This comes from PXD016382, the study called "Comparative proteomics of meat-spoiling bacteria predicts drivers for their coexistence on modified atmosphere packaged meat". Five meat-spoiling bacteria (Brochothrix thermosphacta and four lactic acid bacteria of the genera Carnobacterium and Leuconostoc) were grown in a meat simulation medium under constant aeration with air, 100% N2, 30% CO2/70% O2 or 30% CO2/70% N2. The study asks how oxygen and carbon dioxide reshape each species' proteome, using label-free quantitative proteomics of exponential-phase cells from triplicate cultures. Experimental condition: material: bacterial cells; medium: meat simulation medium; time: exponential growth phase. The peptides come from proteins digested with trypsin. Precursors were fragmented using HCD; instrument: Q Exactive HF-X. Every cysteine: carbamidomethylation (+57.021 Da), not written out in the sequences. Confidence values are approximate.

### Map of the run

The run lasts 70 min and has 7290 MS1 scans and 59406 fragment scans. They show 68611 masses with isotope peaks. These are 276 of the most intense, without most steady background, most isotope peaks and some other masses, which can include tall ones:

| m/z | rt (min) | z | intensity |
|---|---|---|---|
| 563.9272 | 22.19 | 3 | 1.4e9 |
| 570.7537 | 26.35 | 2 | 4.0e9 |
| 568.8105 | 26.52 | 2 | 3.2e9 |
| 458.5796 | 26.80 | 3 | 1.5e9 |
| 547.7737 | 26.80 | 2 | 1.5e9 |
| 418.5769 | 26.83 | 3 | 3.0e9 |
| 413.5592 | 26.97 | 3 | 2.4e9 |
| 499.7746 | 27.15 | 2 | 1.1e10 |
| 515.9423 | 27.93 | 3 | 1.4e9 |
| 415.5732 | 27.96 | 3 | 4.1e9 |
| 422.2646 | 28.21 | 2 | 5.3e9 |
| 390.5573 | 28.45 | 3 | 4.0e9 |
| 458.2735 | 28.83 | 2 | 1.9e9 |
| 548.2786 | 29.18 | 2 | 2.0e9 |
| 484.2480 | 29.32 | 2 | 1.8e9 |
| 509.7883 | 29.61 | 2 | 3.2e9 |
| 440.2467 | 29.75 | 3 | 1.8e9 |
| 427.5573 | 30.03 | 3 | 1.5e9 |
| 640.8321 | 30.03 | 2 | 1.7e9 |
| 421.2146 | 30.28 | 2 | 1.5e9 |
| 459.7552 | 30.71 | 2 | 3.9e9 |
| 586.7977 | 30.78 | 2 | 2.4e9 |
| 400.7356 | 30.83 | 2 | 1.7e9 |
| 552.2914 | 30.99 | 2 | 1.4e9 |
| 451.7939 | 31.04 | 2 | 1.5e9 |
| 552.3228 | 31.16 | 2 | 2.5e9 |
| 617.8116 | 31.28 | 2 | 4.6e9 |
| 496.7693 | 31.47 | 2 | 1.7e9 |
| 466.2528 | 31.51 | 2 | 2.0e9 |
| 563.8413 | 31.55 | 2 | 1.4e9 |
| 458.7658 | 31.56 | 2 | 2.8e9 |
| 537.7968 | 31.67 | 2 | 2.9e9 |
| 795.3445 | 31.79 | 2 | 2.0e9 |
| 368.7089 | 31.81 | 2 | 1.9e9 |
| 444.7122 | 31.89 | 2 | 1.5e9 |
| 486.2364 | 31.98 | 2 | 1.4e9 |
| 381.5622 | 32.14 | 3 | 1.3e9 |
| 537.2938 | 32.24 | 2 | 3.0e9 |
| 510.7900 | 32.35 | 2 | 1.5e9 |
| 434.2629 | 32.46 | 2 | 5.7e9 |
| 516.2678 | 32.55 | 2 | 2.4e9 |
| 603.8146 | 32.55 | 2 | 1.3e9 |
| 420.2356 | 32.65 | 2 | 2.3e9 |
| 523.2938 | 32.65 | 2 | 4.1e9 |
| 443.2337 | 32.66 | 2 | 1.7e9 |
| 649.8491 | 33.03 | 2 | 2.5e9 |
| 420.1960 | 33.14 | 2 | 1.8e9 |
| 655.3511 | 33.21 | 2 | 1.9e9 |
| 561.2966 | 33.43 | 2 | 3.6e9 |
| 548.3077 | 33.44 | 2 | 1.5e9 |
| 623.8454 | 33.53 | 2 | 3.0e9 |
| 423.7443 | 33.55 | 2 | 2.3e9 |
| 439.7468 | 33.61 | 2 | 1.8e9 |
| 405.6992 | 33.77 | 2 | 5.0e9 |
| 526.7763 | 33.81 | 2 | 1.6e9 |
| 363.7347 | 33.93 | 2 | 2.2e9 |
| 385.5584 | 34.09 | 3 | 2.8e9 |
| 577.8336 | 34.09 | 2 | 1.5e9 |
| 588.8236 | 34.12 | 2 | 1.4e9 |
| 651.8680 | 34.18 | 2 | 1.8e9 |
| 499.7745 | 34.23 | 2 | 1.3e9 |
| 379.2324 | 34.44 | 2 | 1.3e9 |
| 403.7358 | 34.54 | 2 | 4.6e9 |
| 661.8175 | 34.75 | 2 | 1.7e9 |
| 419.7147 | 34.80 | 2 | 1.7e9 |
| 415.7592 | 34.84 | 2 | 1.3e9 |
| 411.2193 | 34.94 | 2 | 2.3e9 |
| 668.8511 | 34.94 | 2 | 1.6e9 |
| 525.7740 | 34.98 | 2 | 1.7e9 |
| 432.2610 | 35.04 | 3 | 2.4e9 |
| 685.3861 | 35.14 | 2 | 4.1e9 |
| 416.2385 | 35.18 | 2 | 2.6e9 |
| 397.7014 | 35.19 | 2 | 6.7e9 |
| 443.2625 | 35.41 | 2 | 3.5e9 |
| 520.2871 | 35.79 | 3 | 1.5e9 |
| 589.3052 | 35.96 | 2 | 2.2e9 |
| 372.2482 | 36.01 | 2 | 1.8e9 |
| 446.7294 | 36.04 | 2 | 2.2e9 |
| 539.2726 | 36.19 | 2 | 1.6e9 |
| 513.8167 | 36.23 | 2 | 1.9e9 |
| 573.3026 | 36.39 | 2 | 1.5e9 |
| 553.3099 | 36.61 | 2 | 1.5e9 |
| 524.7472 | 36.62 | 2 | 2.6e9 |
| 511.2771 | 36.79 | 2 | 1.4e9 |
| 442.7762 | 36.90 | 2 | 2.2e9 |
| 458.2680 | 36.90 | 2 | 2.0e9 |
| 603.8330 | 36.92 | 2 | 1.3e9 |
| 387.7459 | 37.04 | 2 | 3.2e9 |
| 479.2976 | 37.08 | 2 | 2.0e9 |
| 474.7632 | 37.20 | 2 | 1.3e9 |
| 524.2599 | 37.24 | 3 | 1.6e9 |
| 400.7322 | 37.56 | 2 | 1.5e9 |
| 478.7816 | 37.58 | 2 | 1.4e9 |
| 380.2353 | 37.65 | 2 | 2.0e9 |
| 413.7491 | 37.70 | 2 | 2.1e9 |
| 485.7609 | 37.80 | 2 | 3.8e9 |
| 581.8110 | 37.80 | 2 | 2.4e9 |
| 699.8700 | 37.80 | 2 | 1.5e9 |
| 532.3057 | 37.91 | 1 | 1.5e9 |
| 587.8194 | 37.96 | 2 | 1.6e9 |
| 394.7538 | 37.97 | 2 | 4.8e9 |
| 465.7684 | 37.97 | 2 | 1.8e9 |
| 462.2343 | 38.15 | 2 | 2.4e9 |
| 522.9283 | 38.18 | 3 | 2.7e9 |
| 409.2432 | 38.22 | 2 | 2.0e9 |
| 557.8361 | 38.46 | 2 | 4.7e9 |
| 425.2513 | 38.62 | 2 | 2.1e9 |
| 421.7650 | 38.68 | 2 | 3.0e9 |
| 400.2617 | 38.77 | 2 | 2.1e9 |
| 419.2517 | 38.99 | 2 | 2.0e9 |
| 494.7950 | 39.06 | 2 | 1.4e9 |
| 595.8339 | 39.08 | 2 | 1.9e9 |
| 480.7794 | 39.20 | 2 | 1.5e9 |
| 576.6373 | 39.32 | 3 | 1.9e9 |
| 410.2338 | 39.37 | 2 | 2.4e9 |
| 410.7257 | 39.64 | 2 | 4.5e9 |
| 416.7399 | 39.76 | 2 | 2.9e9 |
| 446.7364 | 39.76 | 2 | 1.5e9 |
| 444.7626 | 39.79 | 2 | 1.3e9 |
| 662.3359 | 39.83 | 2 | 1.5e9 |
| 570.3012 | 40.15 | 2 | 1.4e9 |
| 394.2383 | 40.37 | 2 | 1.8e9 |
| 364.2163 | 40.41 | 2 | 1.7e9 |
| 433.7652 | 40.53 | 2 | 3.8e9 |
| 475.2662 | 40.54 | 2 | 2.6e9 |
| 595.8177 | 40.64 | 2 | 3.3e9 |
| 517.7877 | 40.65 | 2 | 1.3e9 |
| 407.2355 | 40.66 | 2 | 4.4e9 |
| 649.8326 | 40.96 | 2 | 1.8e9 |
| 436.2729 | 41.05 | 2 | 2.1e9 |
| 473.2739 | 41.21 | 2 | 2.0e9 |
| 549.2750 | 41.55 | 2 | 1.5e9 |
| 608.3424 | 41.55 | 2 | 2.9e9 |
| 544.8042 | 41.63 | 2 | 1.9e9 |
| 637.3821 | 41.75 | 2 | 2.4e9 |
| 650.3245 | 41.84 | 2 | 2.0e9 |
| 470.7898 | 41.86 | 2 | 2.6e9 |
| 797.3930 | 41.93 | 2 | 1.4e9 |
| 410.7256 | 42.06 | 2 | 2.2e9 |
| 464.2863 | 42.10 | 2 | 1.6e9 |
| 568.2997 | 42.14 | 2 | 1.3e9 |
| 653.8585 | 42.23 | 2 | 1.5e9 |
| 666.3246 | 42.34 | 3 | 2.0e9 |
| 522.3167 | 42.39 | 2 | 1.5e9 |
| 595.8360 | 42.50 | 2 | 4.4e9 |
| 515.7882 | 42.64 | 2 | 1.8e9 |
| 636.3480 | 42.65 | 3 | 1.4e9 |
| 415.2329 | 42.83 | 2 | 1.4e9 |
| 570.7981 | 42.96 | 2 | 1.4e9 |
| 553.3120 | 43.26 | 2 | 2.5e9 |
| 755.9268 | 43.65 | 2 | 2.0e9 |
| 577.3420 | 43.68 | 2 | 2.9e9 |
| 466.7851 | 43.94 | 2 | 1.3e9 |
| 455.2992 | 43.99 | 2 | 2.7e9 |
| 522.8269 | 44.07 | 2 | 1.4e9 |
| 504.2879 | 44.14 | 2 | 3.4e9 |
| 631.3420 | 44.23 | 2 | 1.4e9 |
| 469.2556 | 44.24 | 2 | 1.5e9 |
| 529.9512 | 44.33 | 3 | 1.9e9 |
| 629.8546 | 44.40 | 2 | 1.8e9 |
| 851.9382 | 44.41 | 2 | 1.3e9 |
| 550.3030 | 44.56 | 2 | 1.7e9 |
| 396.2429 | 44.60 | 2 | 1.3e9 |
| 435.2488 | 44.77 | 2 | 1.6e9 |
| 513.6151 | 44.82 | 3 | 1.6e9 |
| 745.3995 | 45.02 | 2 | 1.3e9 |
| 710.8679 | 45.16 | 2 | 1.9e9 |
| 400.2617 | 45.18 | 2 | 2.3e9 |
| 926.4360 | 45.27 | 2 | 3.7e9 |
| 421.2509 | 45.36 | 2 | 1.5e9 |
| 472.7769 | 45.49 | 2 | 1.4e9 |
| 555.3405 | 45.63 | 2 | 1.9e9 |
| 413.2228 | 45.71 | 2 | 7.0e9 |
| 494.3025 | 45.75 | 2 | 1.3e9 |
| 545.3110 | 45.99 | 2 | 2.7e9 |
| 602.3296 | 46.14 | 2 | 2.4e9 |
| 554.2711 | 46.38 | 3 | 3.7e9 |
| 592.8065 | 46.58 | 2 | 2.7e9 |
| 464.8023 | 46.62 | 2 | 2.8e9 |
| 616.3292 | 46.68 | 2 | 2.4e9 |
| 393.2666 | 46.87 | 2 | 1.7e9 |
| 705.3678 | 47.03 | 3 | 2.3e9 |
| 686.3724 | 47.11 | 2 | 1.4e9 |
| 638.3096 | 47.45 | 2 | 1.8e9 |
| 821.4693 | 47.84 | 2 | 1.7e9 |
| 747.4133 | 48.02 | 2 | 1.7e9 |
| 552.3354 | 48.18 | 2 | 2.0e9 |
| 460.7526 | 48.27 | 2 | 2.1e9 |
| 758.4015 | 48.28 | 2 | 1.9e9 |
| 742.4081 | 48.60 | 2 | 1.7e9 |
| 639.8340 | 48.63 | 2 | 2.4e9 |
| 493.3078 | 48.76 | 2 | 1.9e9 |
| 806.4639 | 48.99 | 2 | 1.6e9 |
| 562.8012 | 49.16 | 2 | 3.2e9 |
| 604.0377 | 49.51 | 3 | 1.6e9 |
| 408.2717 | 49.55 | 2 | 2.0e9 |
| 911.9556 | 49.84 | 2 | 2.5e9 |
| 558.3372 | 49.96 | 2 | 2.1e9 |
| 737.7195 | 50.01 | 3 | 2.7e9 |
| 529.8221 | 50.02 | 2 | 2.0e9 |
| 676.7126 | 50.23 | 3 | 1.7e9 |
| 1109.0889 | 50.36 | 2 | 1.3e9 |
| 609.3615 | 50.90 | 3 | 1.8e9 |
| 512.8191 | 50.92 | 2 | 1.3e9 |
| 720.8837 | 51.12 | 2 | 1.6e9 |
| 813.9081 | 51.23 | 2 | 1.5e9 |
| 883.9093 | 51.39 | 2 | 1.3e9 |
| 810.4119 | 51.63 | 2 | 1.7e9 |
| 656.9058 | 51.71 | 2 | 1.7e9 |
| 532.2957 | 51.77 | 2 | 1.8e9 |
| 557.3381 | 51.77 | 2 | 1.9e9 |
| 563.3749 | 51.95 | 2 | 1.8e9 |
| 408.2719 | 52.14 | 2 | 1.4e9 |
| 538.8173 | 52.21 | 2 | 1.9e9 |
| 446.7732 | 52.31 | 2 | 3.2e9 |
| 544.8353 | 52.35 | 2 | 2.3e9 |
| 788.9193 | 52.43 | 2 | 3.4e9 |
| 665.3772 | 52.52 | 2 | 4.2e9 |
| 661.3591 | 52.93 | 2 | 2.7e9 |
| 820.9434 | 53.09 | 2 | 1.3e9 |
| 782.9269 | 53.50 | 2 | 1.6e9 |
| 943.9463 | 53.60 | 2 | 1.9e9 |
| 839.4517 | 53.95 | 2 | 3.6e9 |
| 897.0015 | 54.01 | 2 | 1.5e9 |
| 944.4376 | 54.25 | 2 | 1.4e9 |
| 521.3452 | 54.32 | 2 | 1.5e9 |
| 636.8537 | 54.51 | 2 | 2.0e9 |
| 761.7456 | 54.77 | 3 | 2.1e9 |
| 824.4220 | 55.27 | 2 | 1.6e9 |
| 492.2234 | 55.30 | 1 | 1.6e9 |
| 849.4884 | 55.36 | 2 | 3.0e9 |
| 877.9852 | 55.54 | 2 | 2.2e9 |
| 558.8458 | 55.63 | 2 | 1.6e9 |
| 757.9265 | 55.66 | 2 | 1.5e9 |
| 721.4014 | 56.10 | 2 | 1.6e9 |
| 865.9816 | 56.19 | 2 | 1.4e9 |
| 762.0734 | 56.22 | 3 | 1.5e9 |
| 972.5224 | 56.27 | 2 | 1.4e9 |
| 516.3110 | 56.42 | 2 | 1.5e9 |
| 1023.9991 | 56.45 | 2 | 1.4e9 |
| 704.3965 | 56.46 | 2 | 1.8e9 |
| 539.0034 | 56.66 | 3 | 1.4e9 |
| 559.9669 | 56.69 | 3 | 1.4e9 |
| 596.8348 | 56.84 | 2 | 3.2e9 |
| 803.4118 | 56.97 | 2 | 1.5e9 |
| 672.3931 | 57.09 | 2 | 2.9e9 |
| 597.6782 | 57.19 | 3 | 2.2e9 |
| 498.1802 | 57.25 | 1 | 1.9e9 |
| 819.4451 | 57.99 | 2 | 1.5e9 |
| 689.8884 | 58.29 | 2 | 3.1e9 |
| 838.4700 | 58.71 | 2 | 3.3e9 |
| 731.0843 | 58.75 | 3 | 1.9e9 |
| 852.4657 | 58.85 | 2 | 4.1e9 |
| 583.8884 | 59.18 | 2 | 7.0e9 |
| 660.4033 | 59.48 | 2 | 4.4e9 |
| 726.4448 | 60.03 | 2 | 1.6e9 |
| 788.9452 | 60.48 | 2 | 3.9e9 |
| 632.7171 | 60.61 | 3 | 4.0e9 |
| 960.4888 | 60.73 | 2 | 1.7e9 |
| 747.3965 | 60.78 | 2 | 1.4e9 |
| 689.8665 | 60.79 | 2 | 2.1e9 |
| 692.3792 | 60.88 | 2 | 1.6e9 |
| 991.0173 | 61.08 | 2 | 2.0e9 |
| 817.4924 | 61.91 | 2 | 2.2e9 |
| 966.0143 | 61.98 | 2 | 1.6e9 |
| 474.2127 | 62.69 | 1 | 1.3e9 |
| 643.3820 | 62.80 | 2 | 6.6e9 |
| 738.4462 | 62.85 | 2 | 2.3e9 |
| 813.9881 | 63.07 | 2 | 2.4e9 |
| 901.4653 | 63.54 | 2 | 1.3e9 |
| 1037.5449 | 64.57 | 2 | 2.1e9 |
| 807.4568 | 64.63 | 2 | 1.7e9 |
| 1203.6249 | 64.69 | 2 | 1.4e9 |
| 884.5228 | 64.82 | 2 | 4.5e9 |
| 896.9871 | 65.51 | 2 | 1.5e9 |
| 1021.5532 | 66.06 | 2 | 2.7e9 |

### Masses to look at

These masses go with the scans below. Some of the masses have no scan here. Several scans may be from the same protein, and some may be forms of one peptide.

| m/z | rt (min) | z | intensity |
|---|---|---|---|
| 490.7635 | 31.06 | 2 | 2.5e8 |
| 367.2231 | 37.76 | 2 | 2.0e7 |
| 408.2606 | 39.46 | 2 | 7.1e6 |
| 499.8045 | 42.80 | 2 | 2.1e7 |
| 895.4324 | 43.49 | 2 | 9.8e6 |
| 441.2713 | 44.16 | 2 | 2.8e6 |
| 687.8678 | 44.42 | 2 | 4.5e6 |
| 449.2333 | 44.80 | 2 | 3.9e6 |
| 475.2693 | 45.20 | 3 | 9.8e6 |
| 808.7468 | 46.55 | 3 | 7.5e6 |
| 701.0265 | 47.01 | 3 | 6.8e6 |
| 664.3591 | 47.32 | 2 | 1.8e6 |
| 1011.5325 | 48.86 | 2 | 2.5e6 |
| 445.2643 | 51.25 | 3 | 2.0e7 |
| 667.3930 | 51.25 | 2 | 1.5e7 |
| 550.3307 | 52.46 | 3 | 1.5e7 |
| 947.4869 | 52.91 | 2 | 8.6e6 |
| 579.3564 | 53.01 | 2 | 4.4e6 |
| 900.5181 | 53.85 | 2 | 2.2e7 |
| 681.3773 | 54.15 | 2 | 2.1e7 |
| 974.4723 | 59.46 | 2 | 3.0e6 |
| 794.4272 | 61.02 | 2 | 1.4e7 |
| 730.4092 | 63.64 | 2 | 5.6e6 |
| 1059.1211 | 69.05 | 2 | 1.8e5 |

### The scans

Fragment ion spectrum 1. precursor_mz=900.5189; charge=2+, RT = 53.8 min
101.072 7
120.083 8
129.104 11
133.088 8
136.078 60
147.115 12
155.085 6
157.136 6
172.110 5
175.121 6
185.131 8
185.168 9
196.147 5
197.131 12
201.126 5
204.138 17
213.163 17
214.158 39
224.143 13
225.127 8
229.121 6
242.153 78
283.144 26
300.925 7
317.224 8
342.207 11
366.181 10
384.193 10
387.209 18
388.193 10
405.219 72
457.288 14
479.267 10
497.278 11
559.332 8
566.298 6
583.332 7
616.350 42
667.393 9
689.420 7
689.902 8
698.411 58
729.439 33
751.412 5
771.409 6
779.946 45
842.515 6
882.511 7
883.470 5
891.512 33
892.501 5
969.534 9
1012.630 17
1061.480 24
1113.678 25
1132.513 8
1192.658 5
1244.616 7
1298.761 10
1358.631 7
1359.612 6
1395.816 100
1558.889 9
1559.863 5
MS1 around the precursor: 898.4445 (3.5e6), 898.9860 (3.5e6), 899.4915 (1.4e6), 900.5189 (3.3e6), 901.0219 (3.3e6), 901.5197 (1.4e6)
Likeliest peptide: QLYPGQTIGIIGGGQLGK (99%)
Fragment assignments: a1 = 101.072, y1-H2O = 129.104, imm Y = 136.078, y1 = 147.115, int. PG = 155.085, y2 = 204.138, a2 = 214.158, b2-H2O = 224.143, b2-NH3 = 225.127, b2 = 242.153, int. PGQ = 283.144, y3 = 317.224, int. PGQT = 384.193, b3-H2O = 387.209, b3-NH3 = 388.193, b3 = 405.219, int. PGQTI = 497.278, y6 = 559.332, y7 = 616.350, y15-NH3++ = 689.902, y15++ = 698.411, y8 = 729.439, y16++ = 779.946, y9 = 842.515, y10-NH3 = 882.511, precursor-H2O++ = 891.512, y11 = 1012.630, y12 = 1113.678, y14 = 1298.761, y15 = 1395.816, y16 = 1558.889

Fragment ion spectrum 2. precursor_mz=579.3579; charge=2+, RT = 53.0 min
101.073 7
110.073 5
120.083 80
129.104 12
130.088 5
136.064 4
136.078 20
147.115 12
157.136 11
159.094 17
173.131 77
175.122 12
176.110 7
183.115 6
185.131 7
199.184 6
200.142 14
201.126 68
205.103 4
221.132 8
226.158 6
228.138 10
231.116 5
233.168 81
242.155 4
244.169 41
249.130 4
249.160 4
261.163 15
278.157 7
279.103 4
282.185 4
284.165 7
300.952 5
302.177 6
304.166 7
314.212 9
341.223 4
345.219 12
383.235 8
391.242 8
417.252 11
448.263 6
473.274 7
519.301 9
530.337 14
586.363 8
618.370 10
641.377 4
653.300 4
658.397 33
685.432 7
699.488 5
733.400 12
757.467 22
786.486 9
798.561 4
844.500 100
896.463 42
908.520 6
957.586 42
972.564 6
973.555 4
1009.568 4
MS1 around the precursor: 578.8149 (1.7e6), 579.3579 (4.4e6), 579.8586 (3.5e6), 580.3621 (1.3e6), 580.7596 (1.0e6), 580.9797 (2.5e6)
Likeliest peptide: SLISVQIIER (99%)
Fragment assignments: imm Q = 101.073, a2 = 173.131, y1 = 175.122, b2-H2O = 183.115, int. VQ-CO = 200.142, b2 = 201.126, int. VQ = 228.138, int. QI = 242.155, y2 = 304.166, b3 = 314.212, int. VQI = 341.223, b4-H2O = 383.235, y3 = 417.252, y4 = 530.337, y5-NH3 = 641.377, y5 = 658.397, y6 = 757.467, y7 = 844.500, y8 = 957.586
Further peaks fit a co-eluting peptide: FIYDVAGFPK [z=2] - y1 = 147.115, y2 = 244.169, b2 = 261.163, y3 = 391.242, y4 = 448.263, y5 = 519.301, y6 = 618.370, y7 = 733.400, y8 = 896.463

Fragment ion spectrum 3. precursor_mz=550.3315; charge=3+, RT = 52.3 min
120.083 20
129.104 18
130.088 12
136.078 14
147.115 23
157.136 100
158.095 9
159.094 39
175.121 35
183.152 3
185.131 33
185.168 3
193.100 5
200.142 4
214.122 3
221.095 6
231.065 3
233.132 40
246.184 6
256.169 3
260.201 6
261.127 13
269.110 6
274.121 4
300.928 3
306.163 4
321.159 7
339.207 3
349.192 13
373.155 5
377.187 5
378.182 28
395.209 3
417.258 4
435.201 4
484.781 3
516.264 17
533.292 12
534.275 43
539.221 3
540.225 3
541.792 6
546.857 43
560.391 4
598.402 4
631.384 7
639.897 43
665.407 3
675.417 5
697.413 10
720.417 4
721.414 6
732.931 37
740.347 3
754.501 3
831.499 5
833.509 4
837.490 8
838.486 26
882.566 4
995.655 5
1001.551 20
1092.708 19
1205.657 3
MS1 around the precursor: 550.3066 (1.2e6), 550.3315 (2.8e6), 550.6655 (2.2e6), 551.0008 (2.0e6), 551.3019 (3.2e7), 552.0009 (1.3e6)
Likeliest peptide: AIADWPLQRPQLLK (99%)
Fragment assignments: y1-H2O = 129.104, y1-NH3 = 130.088, y1 = 147.115, a2 = 157.136, imm W = 159.094, b2 = 185.131, b3 = 256.169, y2 = 260.201, int. PLQ = 339.207, int. ADW = 373.155, y9++ = 546.857, y5 = 598.402, y10-NH3++ = 631.384, y10++ = 639.897, y11++ = 697.413, y12++ = 732.931, y6 = 754.501, y7 = 882.566, y8 = 995.655, y9 = 1092.708

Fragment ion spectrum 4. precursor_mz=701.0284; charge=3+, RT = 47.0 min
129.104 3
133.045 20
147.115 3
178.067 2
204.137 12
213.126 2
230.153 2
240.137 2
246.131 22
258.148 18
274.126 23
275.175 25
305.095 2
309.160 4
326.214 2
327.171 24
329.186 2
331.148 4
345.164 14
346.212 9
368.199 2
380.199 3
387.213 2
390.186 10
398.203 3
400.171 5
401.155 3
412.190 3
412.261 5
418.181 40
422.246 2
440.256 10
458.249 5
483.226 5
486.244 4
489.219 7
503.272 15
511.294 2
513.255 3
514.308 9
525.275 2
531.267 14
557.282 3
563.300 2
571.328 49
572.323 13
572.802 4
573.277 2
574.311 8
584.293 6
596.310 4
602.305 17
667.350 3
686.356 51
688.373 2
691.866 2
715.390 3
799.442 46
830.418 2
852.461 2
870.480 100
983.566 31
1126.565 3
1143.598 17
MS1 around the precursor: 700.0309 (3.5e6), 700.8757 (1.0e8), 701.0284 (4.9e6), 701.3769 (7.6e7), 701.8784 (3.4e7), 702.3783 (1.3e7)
Likeliest peptide: no peptide assigned

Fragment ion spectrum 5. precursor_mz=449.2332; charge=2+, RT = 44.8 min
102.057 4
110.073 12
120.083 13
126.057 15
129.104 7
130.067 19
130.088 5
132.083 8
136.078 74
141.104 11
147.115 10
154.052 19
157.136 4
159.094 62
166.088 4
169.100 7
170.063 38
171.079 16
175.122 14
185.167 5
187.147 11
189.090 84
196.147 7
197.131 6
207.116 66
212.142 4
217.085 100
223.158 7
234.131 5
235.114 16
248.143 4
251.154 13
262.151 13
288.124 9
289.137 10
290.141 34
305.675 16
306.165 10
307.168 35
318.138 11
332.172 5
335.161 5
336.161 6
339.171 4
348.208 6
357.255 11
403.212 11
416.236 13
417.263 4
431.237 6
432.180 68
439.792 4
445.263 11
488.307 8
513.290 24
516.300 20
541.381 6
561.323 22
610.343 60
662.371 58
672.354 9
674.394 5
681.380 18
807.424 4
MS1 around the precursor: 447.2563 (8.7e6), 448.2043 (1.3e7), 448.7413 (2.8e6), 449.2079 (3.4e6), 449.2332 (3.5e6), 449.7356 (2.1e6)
Likeliest peptide: unidentified

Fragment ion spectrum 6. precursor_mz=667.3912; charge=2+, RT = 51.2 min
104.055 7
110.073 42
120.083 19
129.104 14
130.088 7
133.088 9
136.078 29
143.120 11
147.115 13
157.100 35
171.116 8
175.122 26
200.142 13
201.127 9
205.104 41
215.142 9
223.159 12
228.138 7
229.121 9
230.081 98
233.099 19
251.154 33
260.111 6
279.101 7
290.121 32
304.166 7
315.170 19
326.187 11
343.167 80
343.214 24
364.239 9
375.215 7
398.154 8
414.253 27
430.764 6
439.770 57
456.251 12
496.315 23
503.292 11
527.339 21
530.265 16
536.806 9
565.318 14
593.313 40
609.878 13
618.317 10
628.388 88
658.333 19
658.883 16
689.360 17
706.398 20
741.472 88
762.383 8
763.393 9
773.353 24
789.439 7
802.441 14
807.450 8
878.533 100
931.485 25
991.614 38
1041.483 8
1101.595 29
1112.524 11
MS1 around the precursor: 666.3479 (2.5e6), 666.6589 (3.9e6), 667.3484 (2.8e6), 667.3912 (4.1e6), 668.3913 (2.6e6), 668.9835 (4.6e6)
Likeliest peptide: DNILHLTIAPAR (99%)
Fragment assignments: imm H = 110.073, y1 = 175.122, int. NI-CO = 200.142, int. LT = 215.142, int. LH-CO = 223.159, int. NI = 228.138, b2 = 230.081, int. LH = 251.154, a3 = 315.170, y3-NH3 = 326.187, b3 = 343.167, y3 = 343.214, int. ILH = 364.239, y4 = 414.253, y8-H2O++ = 430.764, y8++ = 439.770, b4 = 456.251, y9++ = 496.315, y5 = 527.339, a5 = 565.318, b5 = 593.313, y11++ = 609.878, y6 = 628.388, precursor-NH3++ = 658.883, b6 = 706.398, y7 = 741.472, b7-H2O = 789.439, b7 = 807.450, y8 = 878.533, y9 = 991.614

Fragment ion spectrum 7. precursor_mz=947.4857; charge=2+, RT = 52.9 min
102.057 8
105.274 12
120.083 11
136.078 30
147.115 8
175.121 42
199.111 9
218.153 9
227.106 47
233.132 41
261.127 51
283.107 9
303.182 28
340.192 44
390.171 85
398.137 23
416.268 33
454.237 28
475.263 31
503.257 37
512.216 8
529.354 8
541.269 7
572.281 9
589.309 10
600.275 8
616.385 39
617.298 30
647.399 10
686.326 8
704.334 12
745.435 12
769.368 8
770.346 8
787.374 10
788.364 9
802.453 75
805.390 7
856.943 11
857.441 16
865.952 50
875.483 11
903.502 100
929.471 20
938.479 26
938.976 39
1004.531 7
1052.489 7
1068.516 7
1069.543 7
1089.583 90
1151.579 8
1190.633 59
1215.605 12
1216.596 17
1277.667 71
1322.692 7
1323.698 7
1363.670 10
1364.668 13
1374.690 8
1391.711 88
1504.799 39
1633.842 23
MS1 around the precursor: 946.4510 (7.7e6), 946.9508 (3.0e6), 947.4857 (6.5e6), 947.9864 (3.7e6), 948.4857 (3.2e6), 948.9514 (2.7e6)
Likeliest peptide: YPELNSTWTGESIIQR (99%)
Fragment assignments: imm E = 102.057, imm Y = 136.078, y1 = 175.121, int. PE-CO = 199.111, int. PE = 227.106, a2 = 233.132, b2 = 261.127, y2 = 303.182, int. PEL = 340.192, b3 = 390.171, y3 = 416.268, int. PELN = 454.237, a4 = 475.263, b4 = 503.257, y4 = 529.354, int. PELNS = 541.269, a5 = 589.309, b5-NH3 = 600.275, y5 = 616.385, b5 = 617.298, b6-H2O = 686.326, b6 = 704.334, y6 = 745.435, b7-H2O = 787.374, b7-NH3 = 788.364, y7 = 802.453, b7 = 805.390, y15-H2O++ = 856.943, y15-NH3++ = 857.441, y15++ = 865.952, y8 = 903.502, precursor-H2O++ = 938.479, precursor-NH3++ = 938.976, y9 = 1089.583, y10 = 1190.633, y11 = 1277.667, y12-NH3 = 1374.690, y12 = 1391.711, y13 = 1504.799, y14 = 1633.842

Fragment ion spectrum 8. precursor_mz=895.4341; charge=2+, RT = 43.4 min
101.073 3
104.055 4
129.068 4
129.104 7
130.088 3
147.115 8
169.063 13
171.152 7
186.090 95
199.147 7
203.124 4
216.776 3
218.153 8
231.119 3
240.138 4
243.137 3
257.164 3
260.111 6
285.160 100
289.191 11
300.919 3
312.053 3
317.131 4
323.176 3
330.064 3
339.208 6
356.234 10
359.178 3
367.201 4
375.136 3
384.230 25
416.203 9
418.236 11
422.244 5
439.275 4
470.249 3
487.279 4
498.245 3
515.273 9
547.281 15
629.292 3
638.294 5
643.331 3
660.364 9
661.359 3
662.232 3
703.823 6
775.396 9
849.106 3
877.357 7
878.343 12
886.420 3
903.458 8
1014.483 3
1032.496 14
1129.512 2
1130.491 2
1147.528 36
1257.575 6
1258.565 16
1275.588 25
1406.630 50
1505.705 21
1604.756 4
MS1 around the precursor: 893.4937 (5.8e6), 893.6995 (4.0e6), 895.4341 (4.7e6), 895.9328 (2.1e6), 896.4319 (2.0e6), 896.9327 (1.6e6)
Likeliest peptide: GQVVMQDEQDIEEAAK (99%)
Fragment assignments: imm Q = 101.073, imm M = 104.055, y1-H2O = 129.104, y1-NH3 = 130.088, y1 = 147.115, b2-NH3 = 169.063, int. VV-CO = 171.152, b2 = 186.090, int. VV = 199.147, int. VM-CO = 203.124, y2 = 218.153, int. VM = 231.119, int. IE = 243.137, a3 = 257.164, int. MQ = 260.111, b3 = 285.160, y3 = 289.191, a4 = 356.234, int. VMQ = 359.178, b4-NH3 = 367.201, int. MQD = 375.136, b4 = 384.230, y4 = 418.236, a5 = 487.279, b5-NH3 = 498.245, b5 = 515.273, y5 = 547.281, y11-H2O++ = 629.292, y11++ = 638.294, b6 = 643.331, y6 = 660.364, y12++ = 703.823, y7 = 775.396, precursor-H2O++ = 886.420, y8 = 903.458, y9-H2O = 1014.483, y9 = 1032.496, y10-H2O = 1129.512, b10 = 1130.491, y10 = 1147.528, y11-H2O = 1257.575, y11-NH3 = 1258.565, y11 = 1275.588, y12 = 1406.630, y13 = 1505.705, y14 = 1604.756

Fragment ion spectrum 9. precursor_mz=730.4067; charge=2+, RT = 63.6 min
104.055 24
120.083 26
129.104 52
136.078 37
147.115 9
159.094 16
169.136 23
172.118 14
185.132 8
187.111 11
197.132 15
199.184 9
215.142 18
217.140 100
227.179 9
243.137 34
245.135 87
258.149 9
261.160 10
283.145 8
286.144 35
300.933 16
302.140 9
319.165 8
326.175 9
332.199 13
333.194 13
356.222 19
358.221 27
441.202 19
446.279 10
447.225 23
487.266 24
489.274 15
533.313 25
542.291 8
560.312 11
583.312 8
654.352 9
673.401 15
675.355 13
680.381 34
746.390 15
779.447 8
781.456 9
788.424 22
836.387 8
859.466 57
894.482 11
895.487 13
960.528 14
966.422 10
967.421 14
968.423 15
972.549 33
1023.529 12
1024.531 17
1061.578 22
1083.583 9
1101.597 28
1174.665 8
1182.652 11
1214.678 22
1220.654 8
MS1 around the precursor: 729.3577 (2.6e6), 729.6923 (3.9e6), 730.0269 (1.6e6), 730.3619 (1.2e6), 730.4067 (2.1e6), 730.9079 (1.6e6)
Likeliest peptide: MLLEIADLIDANK with an M+1 precursor (90%)
Fragment assignments: imm M = 104.055, y1-H2O = 129.104, y1 = 147.115, int. IA = 185.132, int. LL-CO = 199.184, int. LE-CO = 215.142, a2 = 217.140, int. LL = 227.179, int. LE = 243.137, b2 = 245.135, y2 = 261.160, y3 = 332.199, int. LLE = 356.222, b3 = 358.221, y4 = 447.225, b4 = 487.266, y5 = 560.312, y6 = 673.401, y7 = 788.424, y8 = 859.466, y9 = 972.549, y10-H2O = 1083.583, y10 = 1101.597, y11 = 1214.678

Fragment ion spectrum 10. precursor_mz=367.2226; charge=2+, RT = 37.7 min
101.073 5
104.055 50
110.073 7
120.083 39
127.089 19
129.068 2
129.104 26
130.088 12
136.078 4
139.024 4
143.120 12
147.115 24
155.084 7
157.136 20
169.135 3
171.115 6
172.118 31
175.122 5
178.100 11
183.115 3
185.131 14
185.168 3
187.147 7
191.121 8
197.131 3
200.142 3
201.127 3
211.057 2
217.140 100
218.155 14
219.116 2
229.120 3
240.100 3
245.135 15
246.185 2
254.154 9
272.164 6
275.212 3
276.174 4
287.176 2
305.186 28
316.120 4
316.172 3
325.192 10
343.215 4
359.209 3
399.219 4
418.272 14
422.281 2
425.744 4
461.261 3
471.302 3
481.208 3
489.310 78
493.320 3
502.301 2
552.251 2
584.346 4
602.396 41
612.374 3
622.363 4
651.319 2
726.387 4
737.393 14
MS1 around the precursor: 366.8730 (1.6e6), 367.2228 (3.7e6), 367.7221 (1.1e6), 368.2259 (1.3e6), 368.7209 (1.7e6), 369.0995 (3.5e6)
Likeliest peptide: MLALSAK (98%)
Fragment assignments: imm M = 104.055, y1-H2O = 129.104, y1-NH3 = 130.088, y1 = 147.115, int. LA-CO = 157.136, int. LA = 185.131, y2-H2O = 200.142, y2-NH3 = 201.127, a2 = 217.140, y2 = 218.155, b2 = 245.135, int. ALS-H2O = 254.154, int. ALS = 272.164, y3-H2O = 287.176, y3 = 305.186, b3 = 316.172, y4 = 418.272, y5-H2O = 471.302, y5 = 489.310, y6 = 602.396

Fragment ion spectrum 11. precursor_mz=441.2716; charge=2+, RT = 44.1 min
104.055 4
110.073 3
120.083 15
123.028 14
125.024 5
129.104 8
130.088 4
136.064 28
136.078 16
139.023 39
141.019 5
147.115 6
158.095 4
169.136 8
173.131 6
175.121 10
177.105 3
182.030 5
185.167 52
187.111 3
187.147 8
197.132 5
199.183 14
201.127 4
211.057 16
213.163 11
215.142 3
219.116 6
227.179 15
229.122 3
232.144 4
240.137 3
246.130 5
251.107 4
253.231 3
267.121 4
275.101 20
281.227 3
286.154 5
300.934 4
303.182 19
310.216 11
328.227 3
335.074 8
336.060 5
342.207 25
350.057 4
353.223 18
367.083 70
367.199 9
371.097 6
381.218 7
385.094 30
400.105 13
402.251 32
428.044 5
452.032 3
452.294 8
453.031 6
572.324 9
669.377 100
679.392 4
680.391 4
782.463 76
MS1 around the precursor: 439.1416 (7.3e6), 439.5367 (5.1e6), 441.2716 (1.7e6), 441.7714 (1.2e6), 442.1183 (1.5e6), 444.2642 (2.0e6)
Likeliest peptide: VLD[Dehydrated]GLVAGR (85%)
Fragment assignments: y1-NH3 = 158.095, y1 = 175.121, a2 = 185.167, b2 = 213.163, y2 = 232.144, y3-NH3 = 286.154, y3 = 303.182, b4 = 367.199, int. LD[Dehydrated]GL = 381.218, y4 = 402.251, y7 = 669.377, y8 = 782.463

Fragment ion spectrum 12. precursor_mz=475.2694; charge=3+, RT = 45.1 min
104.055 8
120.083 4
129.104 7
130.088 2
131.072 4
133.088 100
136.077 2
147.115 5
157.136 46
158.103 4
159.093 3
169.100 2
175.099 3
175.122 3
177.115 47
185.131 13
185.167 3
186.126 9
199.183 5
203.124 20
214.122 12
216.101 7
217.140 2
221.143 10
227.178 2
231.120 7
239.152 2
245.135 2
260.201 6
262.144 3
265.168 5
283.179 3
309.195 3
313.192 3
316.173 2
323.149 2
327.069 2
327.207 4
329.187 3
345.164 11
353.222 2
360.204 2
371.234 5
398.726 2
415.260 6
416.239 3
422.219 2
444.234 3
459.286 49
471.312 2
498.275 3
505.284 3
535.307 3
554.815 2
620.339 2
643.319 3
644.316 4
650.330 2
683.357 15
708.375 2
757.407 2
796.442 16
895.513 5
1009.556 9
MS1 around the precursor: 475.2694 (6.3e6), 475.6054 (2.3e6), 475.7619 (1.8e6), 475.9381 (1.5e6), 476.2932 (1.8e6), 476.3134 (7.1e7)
Likeliest peptide: AIMVNVLGQHVDK (99%)
Fragment assignments: imm M = 104.055, y1-H2O = 129.104, y1-NH3 = 130.088, y1 = 147.115, a2 = 157.136, b2 = 185.131, y2 = 262.144, int. VNV = 313.192, b3 = 316.173, int. GQH = 323.149, int. NVL = 327.207, int. MVN = 345.164, y7++ = 398.726, int. GQHV = 422.219, int. MVNV = 444.234, y4 = 498.275, y9++ = 505.284, y10++ = 554.815, y11++ = 620.339, y6 = 683.357, y7 = 796.442, y8 = 895.513, y9 = 1009.556

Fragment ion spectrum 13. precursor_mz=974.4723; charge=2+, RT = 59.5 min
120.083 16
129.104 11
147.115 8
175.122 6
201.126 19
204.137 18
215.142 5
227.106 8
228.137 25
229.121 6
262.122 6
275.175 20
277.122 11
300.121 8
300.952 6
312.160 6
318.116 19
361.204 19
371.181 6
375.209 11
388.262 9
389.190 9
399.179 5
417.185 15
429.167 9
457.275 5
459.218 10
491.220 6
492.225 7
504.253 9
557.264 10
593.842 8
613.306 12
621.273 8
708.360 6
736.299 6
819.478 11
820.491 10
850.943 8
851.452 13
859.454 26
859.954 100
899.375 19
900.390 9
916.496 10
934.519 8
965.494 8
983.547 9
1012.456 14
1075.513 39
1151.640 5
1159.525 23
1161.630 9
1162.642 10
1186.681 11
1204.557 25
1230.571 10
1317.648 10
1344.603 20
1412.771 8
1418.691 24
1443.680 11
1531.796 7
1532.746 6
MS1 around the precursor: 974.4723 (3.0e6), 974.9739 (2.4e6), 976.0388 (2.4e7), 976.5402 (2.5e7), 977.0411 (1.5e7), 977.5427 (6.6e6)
Likeliest peptide: LNFEVNAFIYDEEMGR with an M+1 precursor (99%)
Fragment assignments: imm F = 120.083, y1 = 175.122, b2 = 228.137, b3 = 375.209, y4 = 492.225, b4 = 504.253, y5 = 621.273, y6 = 736.299, y7 = 899.375, y8 = 1012.456, y9 = 1159.525, y10 = 1230.571, y11 = 1344.603, y12 = 1443.680

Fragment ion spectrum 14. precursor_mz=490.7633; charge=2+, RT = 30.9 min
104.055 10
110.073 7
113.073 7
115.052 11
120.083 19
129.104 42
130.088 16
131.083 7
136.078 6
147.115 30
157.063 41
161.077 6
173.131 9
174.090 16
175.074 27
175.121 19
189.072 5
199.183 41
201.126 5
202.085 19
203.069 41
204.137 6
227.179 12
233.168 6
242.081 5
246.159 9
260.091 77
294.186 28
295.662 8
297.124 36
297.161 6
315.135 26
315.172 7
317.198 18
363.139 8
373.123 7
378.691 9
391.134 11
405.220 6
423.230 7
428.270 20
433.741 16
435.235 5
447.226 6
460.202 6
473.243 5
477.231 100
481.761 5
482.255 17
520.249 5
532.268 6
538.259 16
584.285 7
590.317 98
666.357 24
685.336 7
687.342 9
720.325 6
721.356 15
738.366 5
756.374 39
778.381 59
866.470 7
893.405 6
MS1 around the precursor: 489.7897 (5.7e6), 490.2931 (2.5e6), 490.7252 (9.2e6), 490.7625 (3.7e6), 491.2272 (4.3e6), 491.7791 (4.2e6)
Likeliest peptide: NSIKDEFK (99%)
Fragment assignments: imm F = 120.083, y1-H2O = 129.104, y1-NH3 = 130.088, y1 = 147.115, a2 = 174.090, b2 = 202.085, y2 = 294.186, b3-H2O = 297.161, b3 = 315.172, y3-H2O = 405.220, y3 = 423.230, y7++ = 433.741, precursor-H2O++ = 481.761, precursor-NH3++ = 482.255, y4-H2O = 520.249, y4 = 538.259, y5 = 666.357, b6 = 687.342, y7 = 866.470

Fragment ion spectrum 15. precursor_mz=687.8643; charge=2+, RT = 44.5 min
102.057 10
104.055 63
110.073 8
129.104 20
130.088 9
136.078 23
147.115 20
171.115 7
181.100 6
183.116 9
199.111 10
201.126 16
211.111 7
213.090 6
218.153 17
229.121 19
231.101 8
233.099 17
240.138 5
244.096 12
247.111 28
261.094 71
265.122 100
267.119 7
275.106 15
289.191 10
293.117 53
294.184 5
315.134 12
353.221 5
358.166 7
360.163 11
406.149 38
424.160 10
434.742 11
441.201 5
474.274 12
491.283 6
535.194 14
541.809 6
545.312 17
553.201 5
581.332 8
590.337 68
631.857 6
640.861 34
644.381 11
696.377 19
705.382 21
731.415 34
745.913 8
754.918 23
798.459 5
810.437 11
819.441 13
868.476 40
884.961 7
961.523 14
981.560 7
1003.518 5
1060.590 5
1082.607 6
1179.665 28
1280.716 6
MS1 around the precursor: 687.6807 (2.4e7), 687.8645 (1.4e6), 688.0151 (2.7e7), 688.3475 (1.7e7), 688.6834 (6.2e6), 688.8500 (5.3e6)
Likeliest peptide: NEAVYVNELAPR (55%)
Fragment assignments: imm E = 102.057, imm Y = 136.078, b2 = 244.096, b3 = 315.134, y7 = 798.459, y8 = 961.523, y9 = 1060.590

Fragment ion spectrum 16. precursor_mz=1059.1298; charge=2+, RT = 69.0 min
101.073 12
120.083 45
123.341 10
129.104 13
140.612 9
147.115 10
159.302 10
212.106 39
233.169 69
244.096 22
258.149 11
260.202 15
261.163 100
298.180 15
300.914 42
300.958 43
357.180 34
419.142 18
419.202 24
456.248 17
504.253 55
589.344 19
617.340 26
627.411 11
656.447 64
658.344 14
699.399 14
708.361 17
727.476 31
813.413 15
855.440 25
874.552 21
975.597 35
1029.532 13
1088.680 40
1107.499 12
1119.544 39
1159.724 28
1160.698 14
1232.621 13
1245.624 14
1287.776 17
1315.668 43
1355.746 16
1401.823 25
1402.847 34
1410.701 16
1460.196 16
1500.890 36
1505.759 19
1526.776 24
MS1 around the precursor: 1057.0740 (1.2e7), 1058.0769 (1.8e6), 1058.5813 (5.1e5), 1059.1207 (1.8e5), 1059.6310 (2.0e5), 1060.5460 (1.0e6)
Likeliest peptide: FIDQIVNQALTFAPTVVLK (90%)
Fragment assignments: imm Q = 101.073, imm F = 120.083, y1-H2O = 129.104, y1 = 147.115, a2 = 233.169, int. DQ = 244.096, y2 = 260.202, b2 = 261.163, int. PTV = 298.180, int. IDQ = 357.180, int. DQIV = 456.248, b4 = 504.253, a5 = 589.344, b5 = 617.340, y6 = 656.447, y7 = 727.476, b7-NH3 = 813.413, y8 = 874.552, y9 = 975.597, b9 = 1029.532, y10 = 1088.680, y11 = 1159.724, y12 = 1287.776, y13 = 1401.823, y14 = 1500.890

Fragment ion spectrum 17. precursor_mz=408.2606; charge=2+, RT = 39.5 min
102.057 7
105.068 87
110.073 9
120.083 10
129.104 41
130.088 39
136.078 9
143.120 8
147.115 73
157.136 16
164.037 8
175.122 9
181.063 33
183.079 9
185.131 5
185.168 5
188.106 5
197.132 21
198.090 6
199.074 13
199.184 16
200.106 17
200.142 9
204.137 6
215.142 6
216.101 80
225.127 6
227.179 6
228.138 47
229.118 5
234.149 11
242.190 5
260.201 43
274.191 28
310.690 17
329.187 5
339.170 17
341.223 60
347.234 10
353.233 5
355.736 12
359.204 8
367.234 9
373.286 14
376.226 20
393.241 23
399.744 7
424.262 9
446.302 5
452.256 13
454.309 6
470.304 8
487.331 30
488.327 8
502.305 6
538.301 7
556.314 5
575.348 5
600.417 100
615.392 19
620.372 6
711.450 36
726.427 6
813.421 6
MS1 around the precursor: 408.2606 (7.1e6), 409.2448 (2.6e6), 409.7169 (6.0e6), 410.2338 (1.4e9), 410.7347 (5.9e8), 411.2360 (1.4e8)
Likeliest peptide: SQINLIK (99%)
Fragment assignments: y1-H2O = 129.104, y1-NH3 = 130.088, y1 = 147.115, a2 = 188.106, b2-H2O = 198.090, b2-NH3 = 199.074, b2 = 216.101, y2-H2O = 242.190, y2 = 260.201, b3 = 329.187, int. INL = 341.223, y3 = 373.286, precursor-NH3++ = 399.744, int. INLI = 454.309, y4-NH3 = 470.304, y4 = 487.331, b5-H2O = 538.301, b5 = 556.314, y5 = 600.417, y6-NH3 = 711.450

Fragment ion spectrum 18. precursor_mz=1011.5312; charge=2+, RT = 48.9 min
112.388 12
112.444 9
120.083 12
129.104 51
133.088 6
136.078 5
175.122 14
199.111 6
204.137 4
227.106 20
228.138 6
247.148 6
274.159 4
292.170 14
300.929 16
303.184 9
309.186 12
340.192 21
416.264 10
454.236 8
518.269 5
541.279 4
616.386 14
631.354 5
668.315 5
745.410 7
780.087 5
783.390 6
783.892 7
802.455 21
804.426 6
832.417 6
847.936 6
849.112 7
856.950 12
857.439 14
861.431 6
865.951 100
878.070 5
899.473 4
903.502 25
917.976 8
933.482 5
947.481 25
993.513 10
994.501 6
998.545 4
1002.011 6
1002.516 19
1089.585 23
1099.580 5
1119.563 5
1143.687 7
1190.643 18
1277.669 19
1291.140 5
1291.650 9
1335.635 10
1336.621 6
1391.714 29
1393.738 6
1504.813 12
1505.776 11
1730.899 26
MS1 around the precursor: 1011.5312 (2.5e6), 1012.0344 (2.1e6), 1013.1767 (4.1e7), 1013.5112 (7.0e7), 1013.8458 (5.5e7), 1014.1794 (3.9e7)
Compared with scan 7, the neutral mass is about 128.09 Da heavier. Shared peaks include that scan's y5, y7, y8, y9, y10, y11, y12 and y15++. Moved by the same mass: that scan's b3 to 518.269 (b4 here), b4 to 631.354 (b5 here), b7 to 933.482 (b8 here).
Likeliest peptide: KYPELNSTWTGESIIQR (99%)
Fragment assignments: imm Y = 136.078, y1 = 175.122, int. PE-CO = 199.111, int. PE = 227.106, int. LN = 228.138, b2-H2O = 274.159, b2 = 292.170, y2 = 303.184, int. PEL = 340.192, y3 = 416.264, int. PELN = 454.236, b4 = 518.269, y5 = 616.386, b5 = 631.354, y7 = 802.455, y15-H2O++ = 856.950, y15-NH3++ = 857.439, y15++ = 865.951, y8 = 903.502, b8 = 933.482, y16++ = 947.481, y9 = 1089.585, b9 = 1119.563, y10 = 1190.643, y11 = 1277.669, y12 = 1391.714, y15 = 1730.899

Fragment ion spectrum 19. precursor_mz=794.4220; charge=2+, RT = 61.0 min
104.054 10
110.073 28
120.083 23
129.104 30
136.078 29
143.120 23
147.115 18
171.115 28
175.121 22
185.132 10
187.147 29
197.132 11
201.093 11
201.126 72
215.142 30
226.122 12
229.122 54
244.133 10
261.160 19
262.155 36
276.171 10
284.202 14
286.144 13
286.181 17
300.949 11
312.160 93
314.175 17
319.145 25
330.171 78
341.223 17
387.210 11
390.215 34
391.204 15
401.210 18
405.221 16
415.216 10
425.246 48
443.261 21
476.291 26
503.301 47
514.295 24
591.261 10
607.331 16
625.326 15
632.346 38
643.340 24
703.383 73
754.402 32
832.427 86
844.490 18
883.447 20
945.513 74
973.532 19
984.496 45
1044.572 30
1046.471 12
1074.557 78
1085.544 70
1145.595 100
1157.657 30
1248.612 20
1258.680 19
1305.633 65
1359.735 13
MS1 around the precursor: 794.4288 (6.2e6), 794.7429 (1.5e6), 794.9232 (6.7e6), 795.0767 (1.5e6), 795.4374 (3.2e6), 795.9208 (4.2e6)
Likeliest peptide: DITLAELEAELQSR (90%)
Fragment assignments: y1 = 175.121, int. LA = 185.132, int. IT-CO = 187.147, int. IT-H2O = 197.132, a2 = 201.126, int. IT = 215.142, b2 = 229.122, y2 = 262.155, int. TLA = 286.181, b3-H2O = 312.160, int. LAE = 314.175, b3 = 330.171, y3 = 390.215, b4-H2O = 425.246, b4 = 443.261, y4 = 503.301, b5 = 514.295, b6-H2O = 625.326, y5 = 632.346, b6 = 643.340, y6 = 703.383, y7 = 832.427, y8 = 945.513, y9 = 1074.557, b10 = 1085.544, y10 = 1145.595, y11 = 1258.680, y12 = 1359.735
Further peaks fit a co-eluting peptide: GLIGYTTEFMSLTR [z=2] - b2 = 171.115, y2 = 276.171, b3 = 284.202, b4 = 341.223, y4 = 476.291, y5 = 607.331, y6 = 754.402, y7 = 883.447, y8 = 984.496, y10 = 1248.612, y11 = 1305.633

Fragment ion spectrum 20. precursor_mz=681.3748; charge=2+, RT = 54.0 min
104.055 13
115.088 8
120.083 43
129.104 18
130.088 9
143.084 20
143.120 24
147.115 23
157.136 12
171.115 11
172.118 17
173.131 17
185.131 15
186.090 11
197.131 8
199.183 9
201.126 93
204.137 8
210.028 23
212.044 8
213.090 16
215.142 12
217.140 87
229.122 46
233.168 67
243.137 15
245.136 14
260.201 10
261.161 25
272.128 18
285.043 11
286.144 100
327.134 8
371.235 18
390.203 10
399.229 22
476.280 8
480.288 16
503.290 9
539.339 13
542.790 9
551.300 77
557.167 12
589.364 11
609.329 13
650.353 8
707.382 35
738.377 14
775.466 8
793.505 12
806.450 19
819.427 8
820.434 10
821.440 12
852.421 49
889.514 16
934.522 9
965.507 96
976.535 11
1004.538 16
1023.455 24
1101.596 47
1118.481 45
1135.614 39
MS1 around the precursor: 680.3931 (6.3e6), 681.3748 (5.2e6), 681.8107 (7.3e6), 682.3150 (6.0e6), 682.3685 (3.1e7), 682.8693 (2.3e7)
Likeliest peptide: FIPDNSVLESLK (99%)
Fragment assignments: imm F = 120.083, y1-H2O = 129.104, y1-NH3 = 130.088, y1 = 147.115, a2 = 233.168, y2 = 260.201, b2 = 261.161, int. PDN = 327.134, y4 = 476.280, y10-NH3++ = 542.790, y10++ = 551.300, y5 = 589.364, y7 = 775.466, y8 = 889.514, y9 = 1004.538, y10 = 1101.596

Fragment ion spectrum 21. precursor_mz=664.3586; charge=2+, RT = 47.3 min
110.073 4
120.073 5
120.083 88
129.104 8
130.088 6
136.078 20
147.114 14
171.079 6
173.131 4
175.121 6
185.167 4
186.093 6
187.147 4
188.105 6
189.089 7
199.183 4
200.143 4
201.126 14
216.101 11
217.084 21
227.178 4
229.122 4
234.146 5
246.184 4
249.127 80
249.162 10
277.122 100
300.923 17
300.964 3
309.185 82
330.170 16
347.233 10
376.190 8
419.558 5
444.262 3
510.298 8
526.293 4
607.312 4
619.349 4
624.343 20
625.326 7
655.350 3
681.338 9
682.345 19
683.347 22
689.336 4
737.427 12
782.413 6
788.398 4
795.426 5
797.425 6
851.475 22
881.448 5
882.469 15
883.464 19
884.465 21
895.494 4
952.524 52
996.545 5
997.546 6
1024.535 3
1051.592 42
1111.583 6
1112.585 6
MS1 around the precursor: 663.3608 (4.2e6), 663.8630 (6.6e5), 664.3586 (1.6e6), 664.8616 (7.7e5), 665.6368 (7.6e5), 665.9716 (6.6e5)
Likeliest peptide: FEVTNLNYTVK (99%)
Fragment assignments: imm F = 120.083, y1-H2O = 129.104, y1-NH3 = 130.088, imm Y = 136.078, y1 = 147.114, int. VT-CO = 173.131, int. TN-CO = 188.105, int. VT = 201.126, int. TN = 216.101, int. EV = 229.122, y2 = 246.184, a2 = 249.127, b2 = 277.122, int. EVT = 330.170, y3 = 347.233, b3 = 376.190, y4 = 510.298, y9++ = 526.293, y5-NH3 = 607.312, y5 = 624.343, precursor-H2O++ = 655.350, y6 = 737.427, y7 = 851.475, y8 = 952.524, y9 = 1051.592

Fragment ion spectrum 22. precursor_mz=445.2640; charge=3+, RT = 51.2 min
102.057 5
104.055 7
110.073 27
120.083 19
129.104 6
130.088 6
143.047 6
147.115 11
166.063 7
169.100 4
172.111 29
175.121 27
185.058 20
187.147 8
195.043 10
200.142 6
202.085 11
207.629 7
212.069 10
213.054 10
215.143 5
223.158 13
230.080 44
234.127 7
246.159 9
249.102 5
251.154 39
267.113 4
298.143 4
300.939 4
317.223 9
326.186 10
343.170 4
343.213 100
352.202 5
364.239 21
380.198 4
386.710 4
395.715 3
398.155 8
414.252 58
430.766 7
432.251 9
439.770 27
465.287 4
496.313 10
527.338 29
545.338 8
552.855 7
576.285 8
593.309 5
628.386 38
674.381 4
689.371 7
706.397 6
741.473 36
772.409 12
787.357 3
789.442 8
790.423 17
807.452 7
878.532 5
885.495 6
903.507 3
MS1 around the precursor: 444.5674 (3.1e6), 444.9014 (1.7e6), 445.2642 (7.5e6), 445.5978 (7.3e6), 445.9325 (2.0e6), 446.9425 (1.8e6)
Same neutral mass as scan 6, in a different charge state and at about the same time. The peaks in common include that scan's y3, y4, y5, y6, y7, y8, y8++ and y9++.
Likeliest peptide: DNILHLTIAPAR (99%)
Fragment assignments: imm H = 110.073, int. AP = 169.100, y3++ = 172.111, y1 = 175.121, int. LT-CO = 187.147, a2 = 202.085, y4++ = 207.629, b2-H2O = 212.069, b2-NH3 = 213.054, int. LT = 215.143, int. LH-CO = 223.158, b2 = 230.080, y2 = 246.159, int. LH = 251.154, y3-NH3 = 326.186, b3 = 343.170, y3 = 343.213, int. HLT = 352.202, int. ILH = 364.239, b7-NH3++ = 395.715, y4 = 414.252, y8-H2O++ = 430.766, y8++ = 439.770, int. LHLT = 465.287, y9++ = 496.313, y5 = 527.338, y10++ = 552.855, b5-NH3 = 576.285, b5 = 593.309, y6 = 628.386, b6-NH3 = 689.371, b6 = 706.397, y7 = 741.473, b7-H2O = 789.442, b7-NH3 = 790.423, b7 = 807.452, y8 = 878.532, b8-NH3 = 903.507

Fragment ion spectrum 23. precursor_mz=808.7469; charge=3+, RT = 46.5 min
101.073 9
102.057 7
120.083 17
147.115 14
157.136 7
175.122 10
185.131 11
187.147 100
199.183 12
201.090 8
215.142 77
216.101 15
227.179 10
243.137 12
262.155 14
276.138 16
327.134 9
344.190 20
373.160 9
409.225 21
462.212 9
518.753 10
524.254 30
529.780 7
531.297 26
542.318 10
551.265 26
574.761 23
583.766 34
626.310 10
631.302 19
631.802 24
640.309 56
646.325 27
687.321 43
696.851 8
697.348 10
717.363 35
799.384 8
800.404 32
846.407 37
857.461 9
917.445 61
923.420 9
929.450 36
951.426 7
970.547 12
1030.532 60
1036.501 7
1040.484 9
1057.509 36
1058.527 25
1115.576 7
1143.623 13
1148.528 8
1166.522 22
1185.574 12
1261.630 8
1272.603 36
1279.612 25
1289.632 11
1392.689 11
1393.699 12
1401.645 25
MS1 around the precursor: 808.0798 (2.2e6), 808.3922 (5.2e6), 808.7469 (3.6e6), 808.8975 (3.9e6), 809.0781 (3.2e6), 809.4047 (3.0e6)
Likeliest peptide: HEGNIPM[Oxidation]QIVSSGPDTDLEQIK (90%)
Fragment assignments: imm Q = 101.073, imm E = 102.057, y1 = 147.115, b5++ = 276.138, b8++ = 462.212, b9++ = 518.753, y9++ = 529.780, b5 = 551.265, b12-H2O++ = 646.325, b8 = 923.420, b9 = 1036.501, y10 = 1115.576, y11-NH3 = 1185.574, y12-NH3 = 1272.603, y12 = 1289.632

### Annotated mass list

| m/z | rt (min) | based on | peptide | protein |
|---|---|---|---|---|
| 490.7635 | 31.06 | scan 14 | NSIKDEFK | Dihydrolipoamide acetyltransferase component of pyruvate dehydrogenase complex (A0A1D2L7B2) |
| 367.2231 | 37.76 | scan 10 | MLALSAK | purK |
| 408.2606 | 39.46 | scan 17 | SQINLIK | clsA |
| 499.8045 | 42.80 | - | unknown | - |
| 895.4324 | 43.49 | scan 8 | GQVVMQDEQDIEEAAK | purK |
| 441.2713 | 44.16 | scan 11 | VLD[Dehydrated]GLVAGR | Dihydrolipoamide acetyltransferase component of pyruvate dehydrogenase complex (A0A1D2L7B2) |
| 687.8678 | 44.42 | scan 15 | NEAVYVNELAPR (uncertain) | purK, if the peptide is right |
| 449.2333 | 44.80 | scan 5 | unknown | - |
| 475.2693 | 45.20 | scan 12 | AIMVNVLGQHVDK | purK |
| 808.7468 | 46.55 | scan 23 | HEGNIPM[Oxidation]QIVSSGPDTDLEQIK | clsA |
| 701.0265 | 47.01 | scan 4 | unknown | - |
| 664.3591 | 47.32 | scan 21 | FEVTNLNYTVK | Ferredoxin--NADP reductase (A0A1D2KSF8) |
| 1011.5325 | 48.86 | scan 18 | KYPELNSTWTGESIIQR | Dihydrolipoamide acetyltransferase component of pyruvate dehydrogenase complex (A0A1D2L7B2) |
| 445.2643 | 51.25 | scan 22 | DNILHLTIAPAR | purK |
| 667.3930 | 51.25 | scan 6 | DNILHLTIAPAR | purK |
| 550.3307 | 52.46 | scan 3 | AIADWPLQRPQLLK | purK |
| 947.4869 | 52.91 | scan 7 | YPELNSTWTGESIIQR | Dihydrolipoamide acetyltransferase component of pyruvate dehydrogenase complex (A0A1D2L7B2) |
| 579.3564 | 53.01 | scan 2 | SLISVQIIER | CBS domain-containing protein (A0A1D2KCF5) |
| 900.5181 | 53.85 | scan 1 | QLYPGQTIGIIGGGQLGK | purK |
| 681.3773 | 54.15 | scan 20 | FIPDNSVLESLK | clsA |
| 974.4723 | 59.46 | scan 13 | LNFEVNAFIYDEEMGR with an M+1 precursor | clsA |
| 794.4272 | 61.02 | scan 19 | DITLAELEAELQSR | hisE |
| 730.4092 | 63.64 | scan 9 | MLLEIADLIDANK with an M+1 precursor | Putative aldehyde dehydrogenase AldA (A0A1D2JTI4) |
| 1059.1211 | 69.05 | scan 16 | FIDQIVNQALTFAPTVVLK | Ferredoxin--NADP reductase (A0A1D2KSF8) |

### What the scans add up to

- Scans 1, 3, 6, 8, 10, 12 and 22: 6 peptides of N5-carboxyaminoimidazole ribonucleotide synthase (purK, A0A1D2K8D7). These scans cover residues 4-28, 157-172, 215-226, 295-308 and 310-322 of its 373 residues. Scan 15 may belong here too.
- Scans 7, 11, 14 and 18: 4 peptides of Dihydrolipoamide acetyltransferase component of pyruvate dehydrogenase complex (CNY62_01960, A0A1D2L7B2). These scans cover residues 242-249, 272-288 and 402-410 of its 430 residues.
- Scans 13, 17, 20 and 23: 4 peptides of Cardiolipin synthase (clsA, A0A2X0S7H1). These scans cover residues 83-89, 304-325, 346-357 and 431-446 of its 488 residues.
- Scans 16 and 21: 2 peptides of Ferredoxin--NADP reductase (BTBSAS_10012, A0A1D2KSF8). These scans cover residues 67-85 and 135-145 of its 344 residues.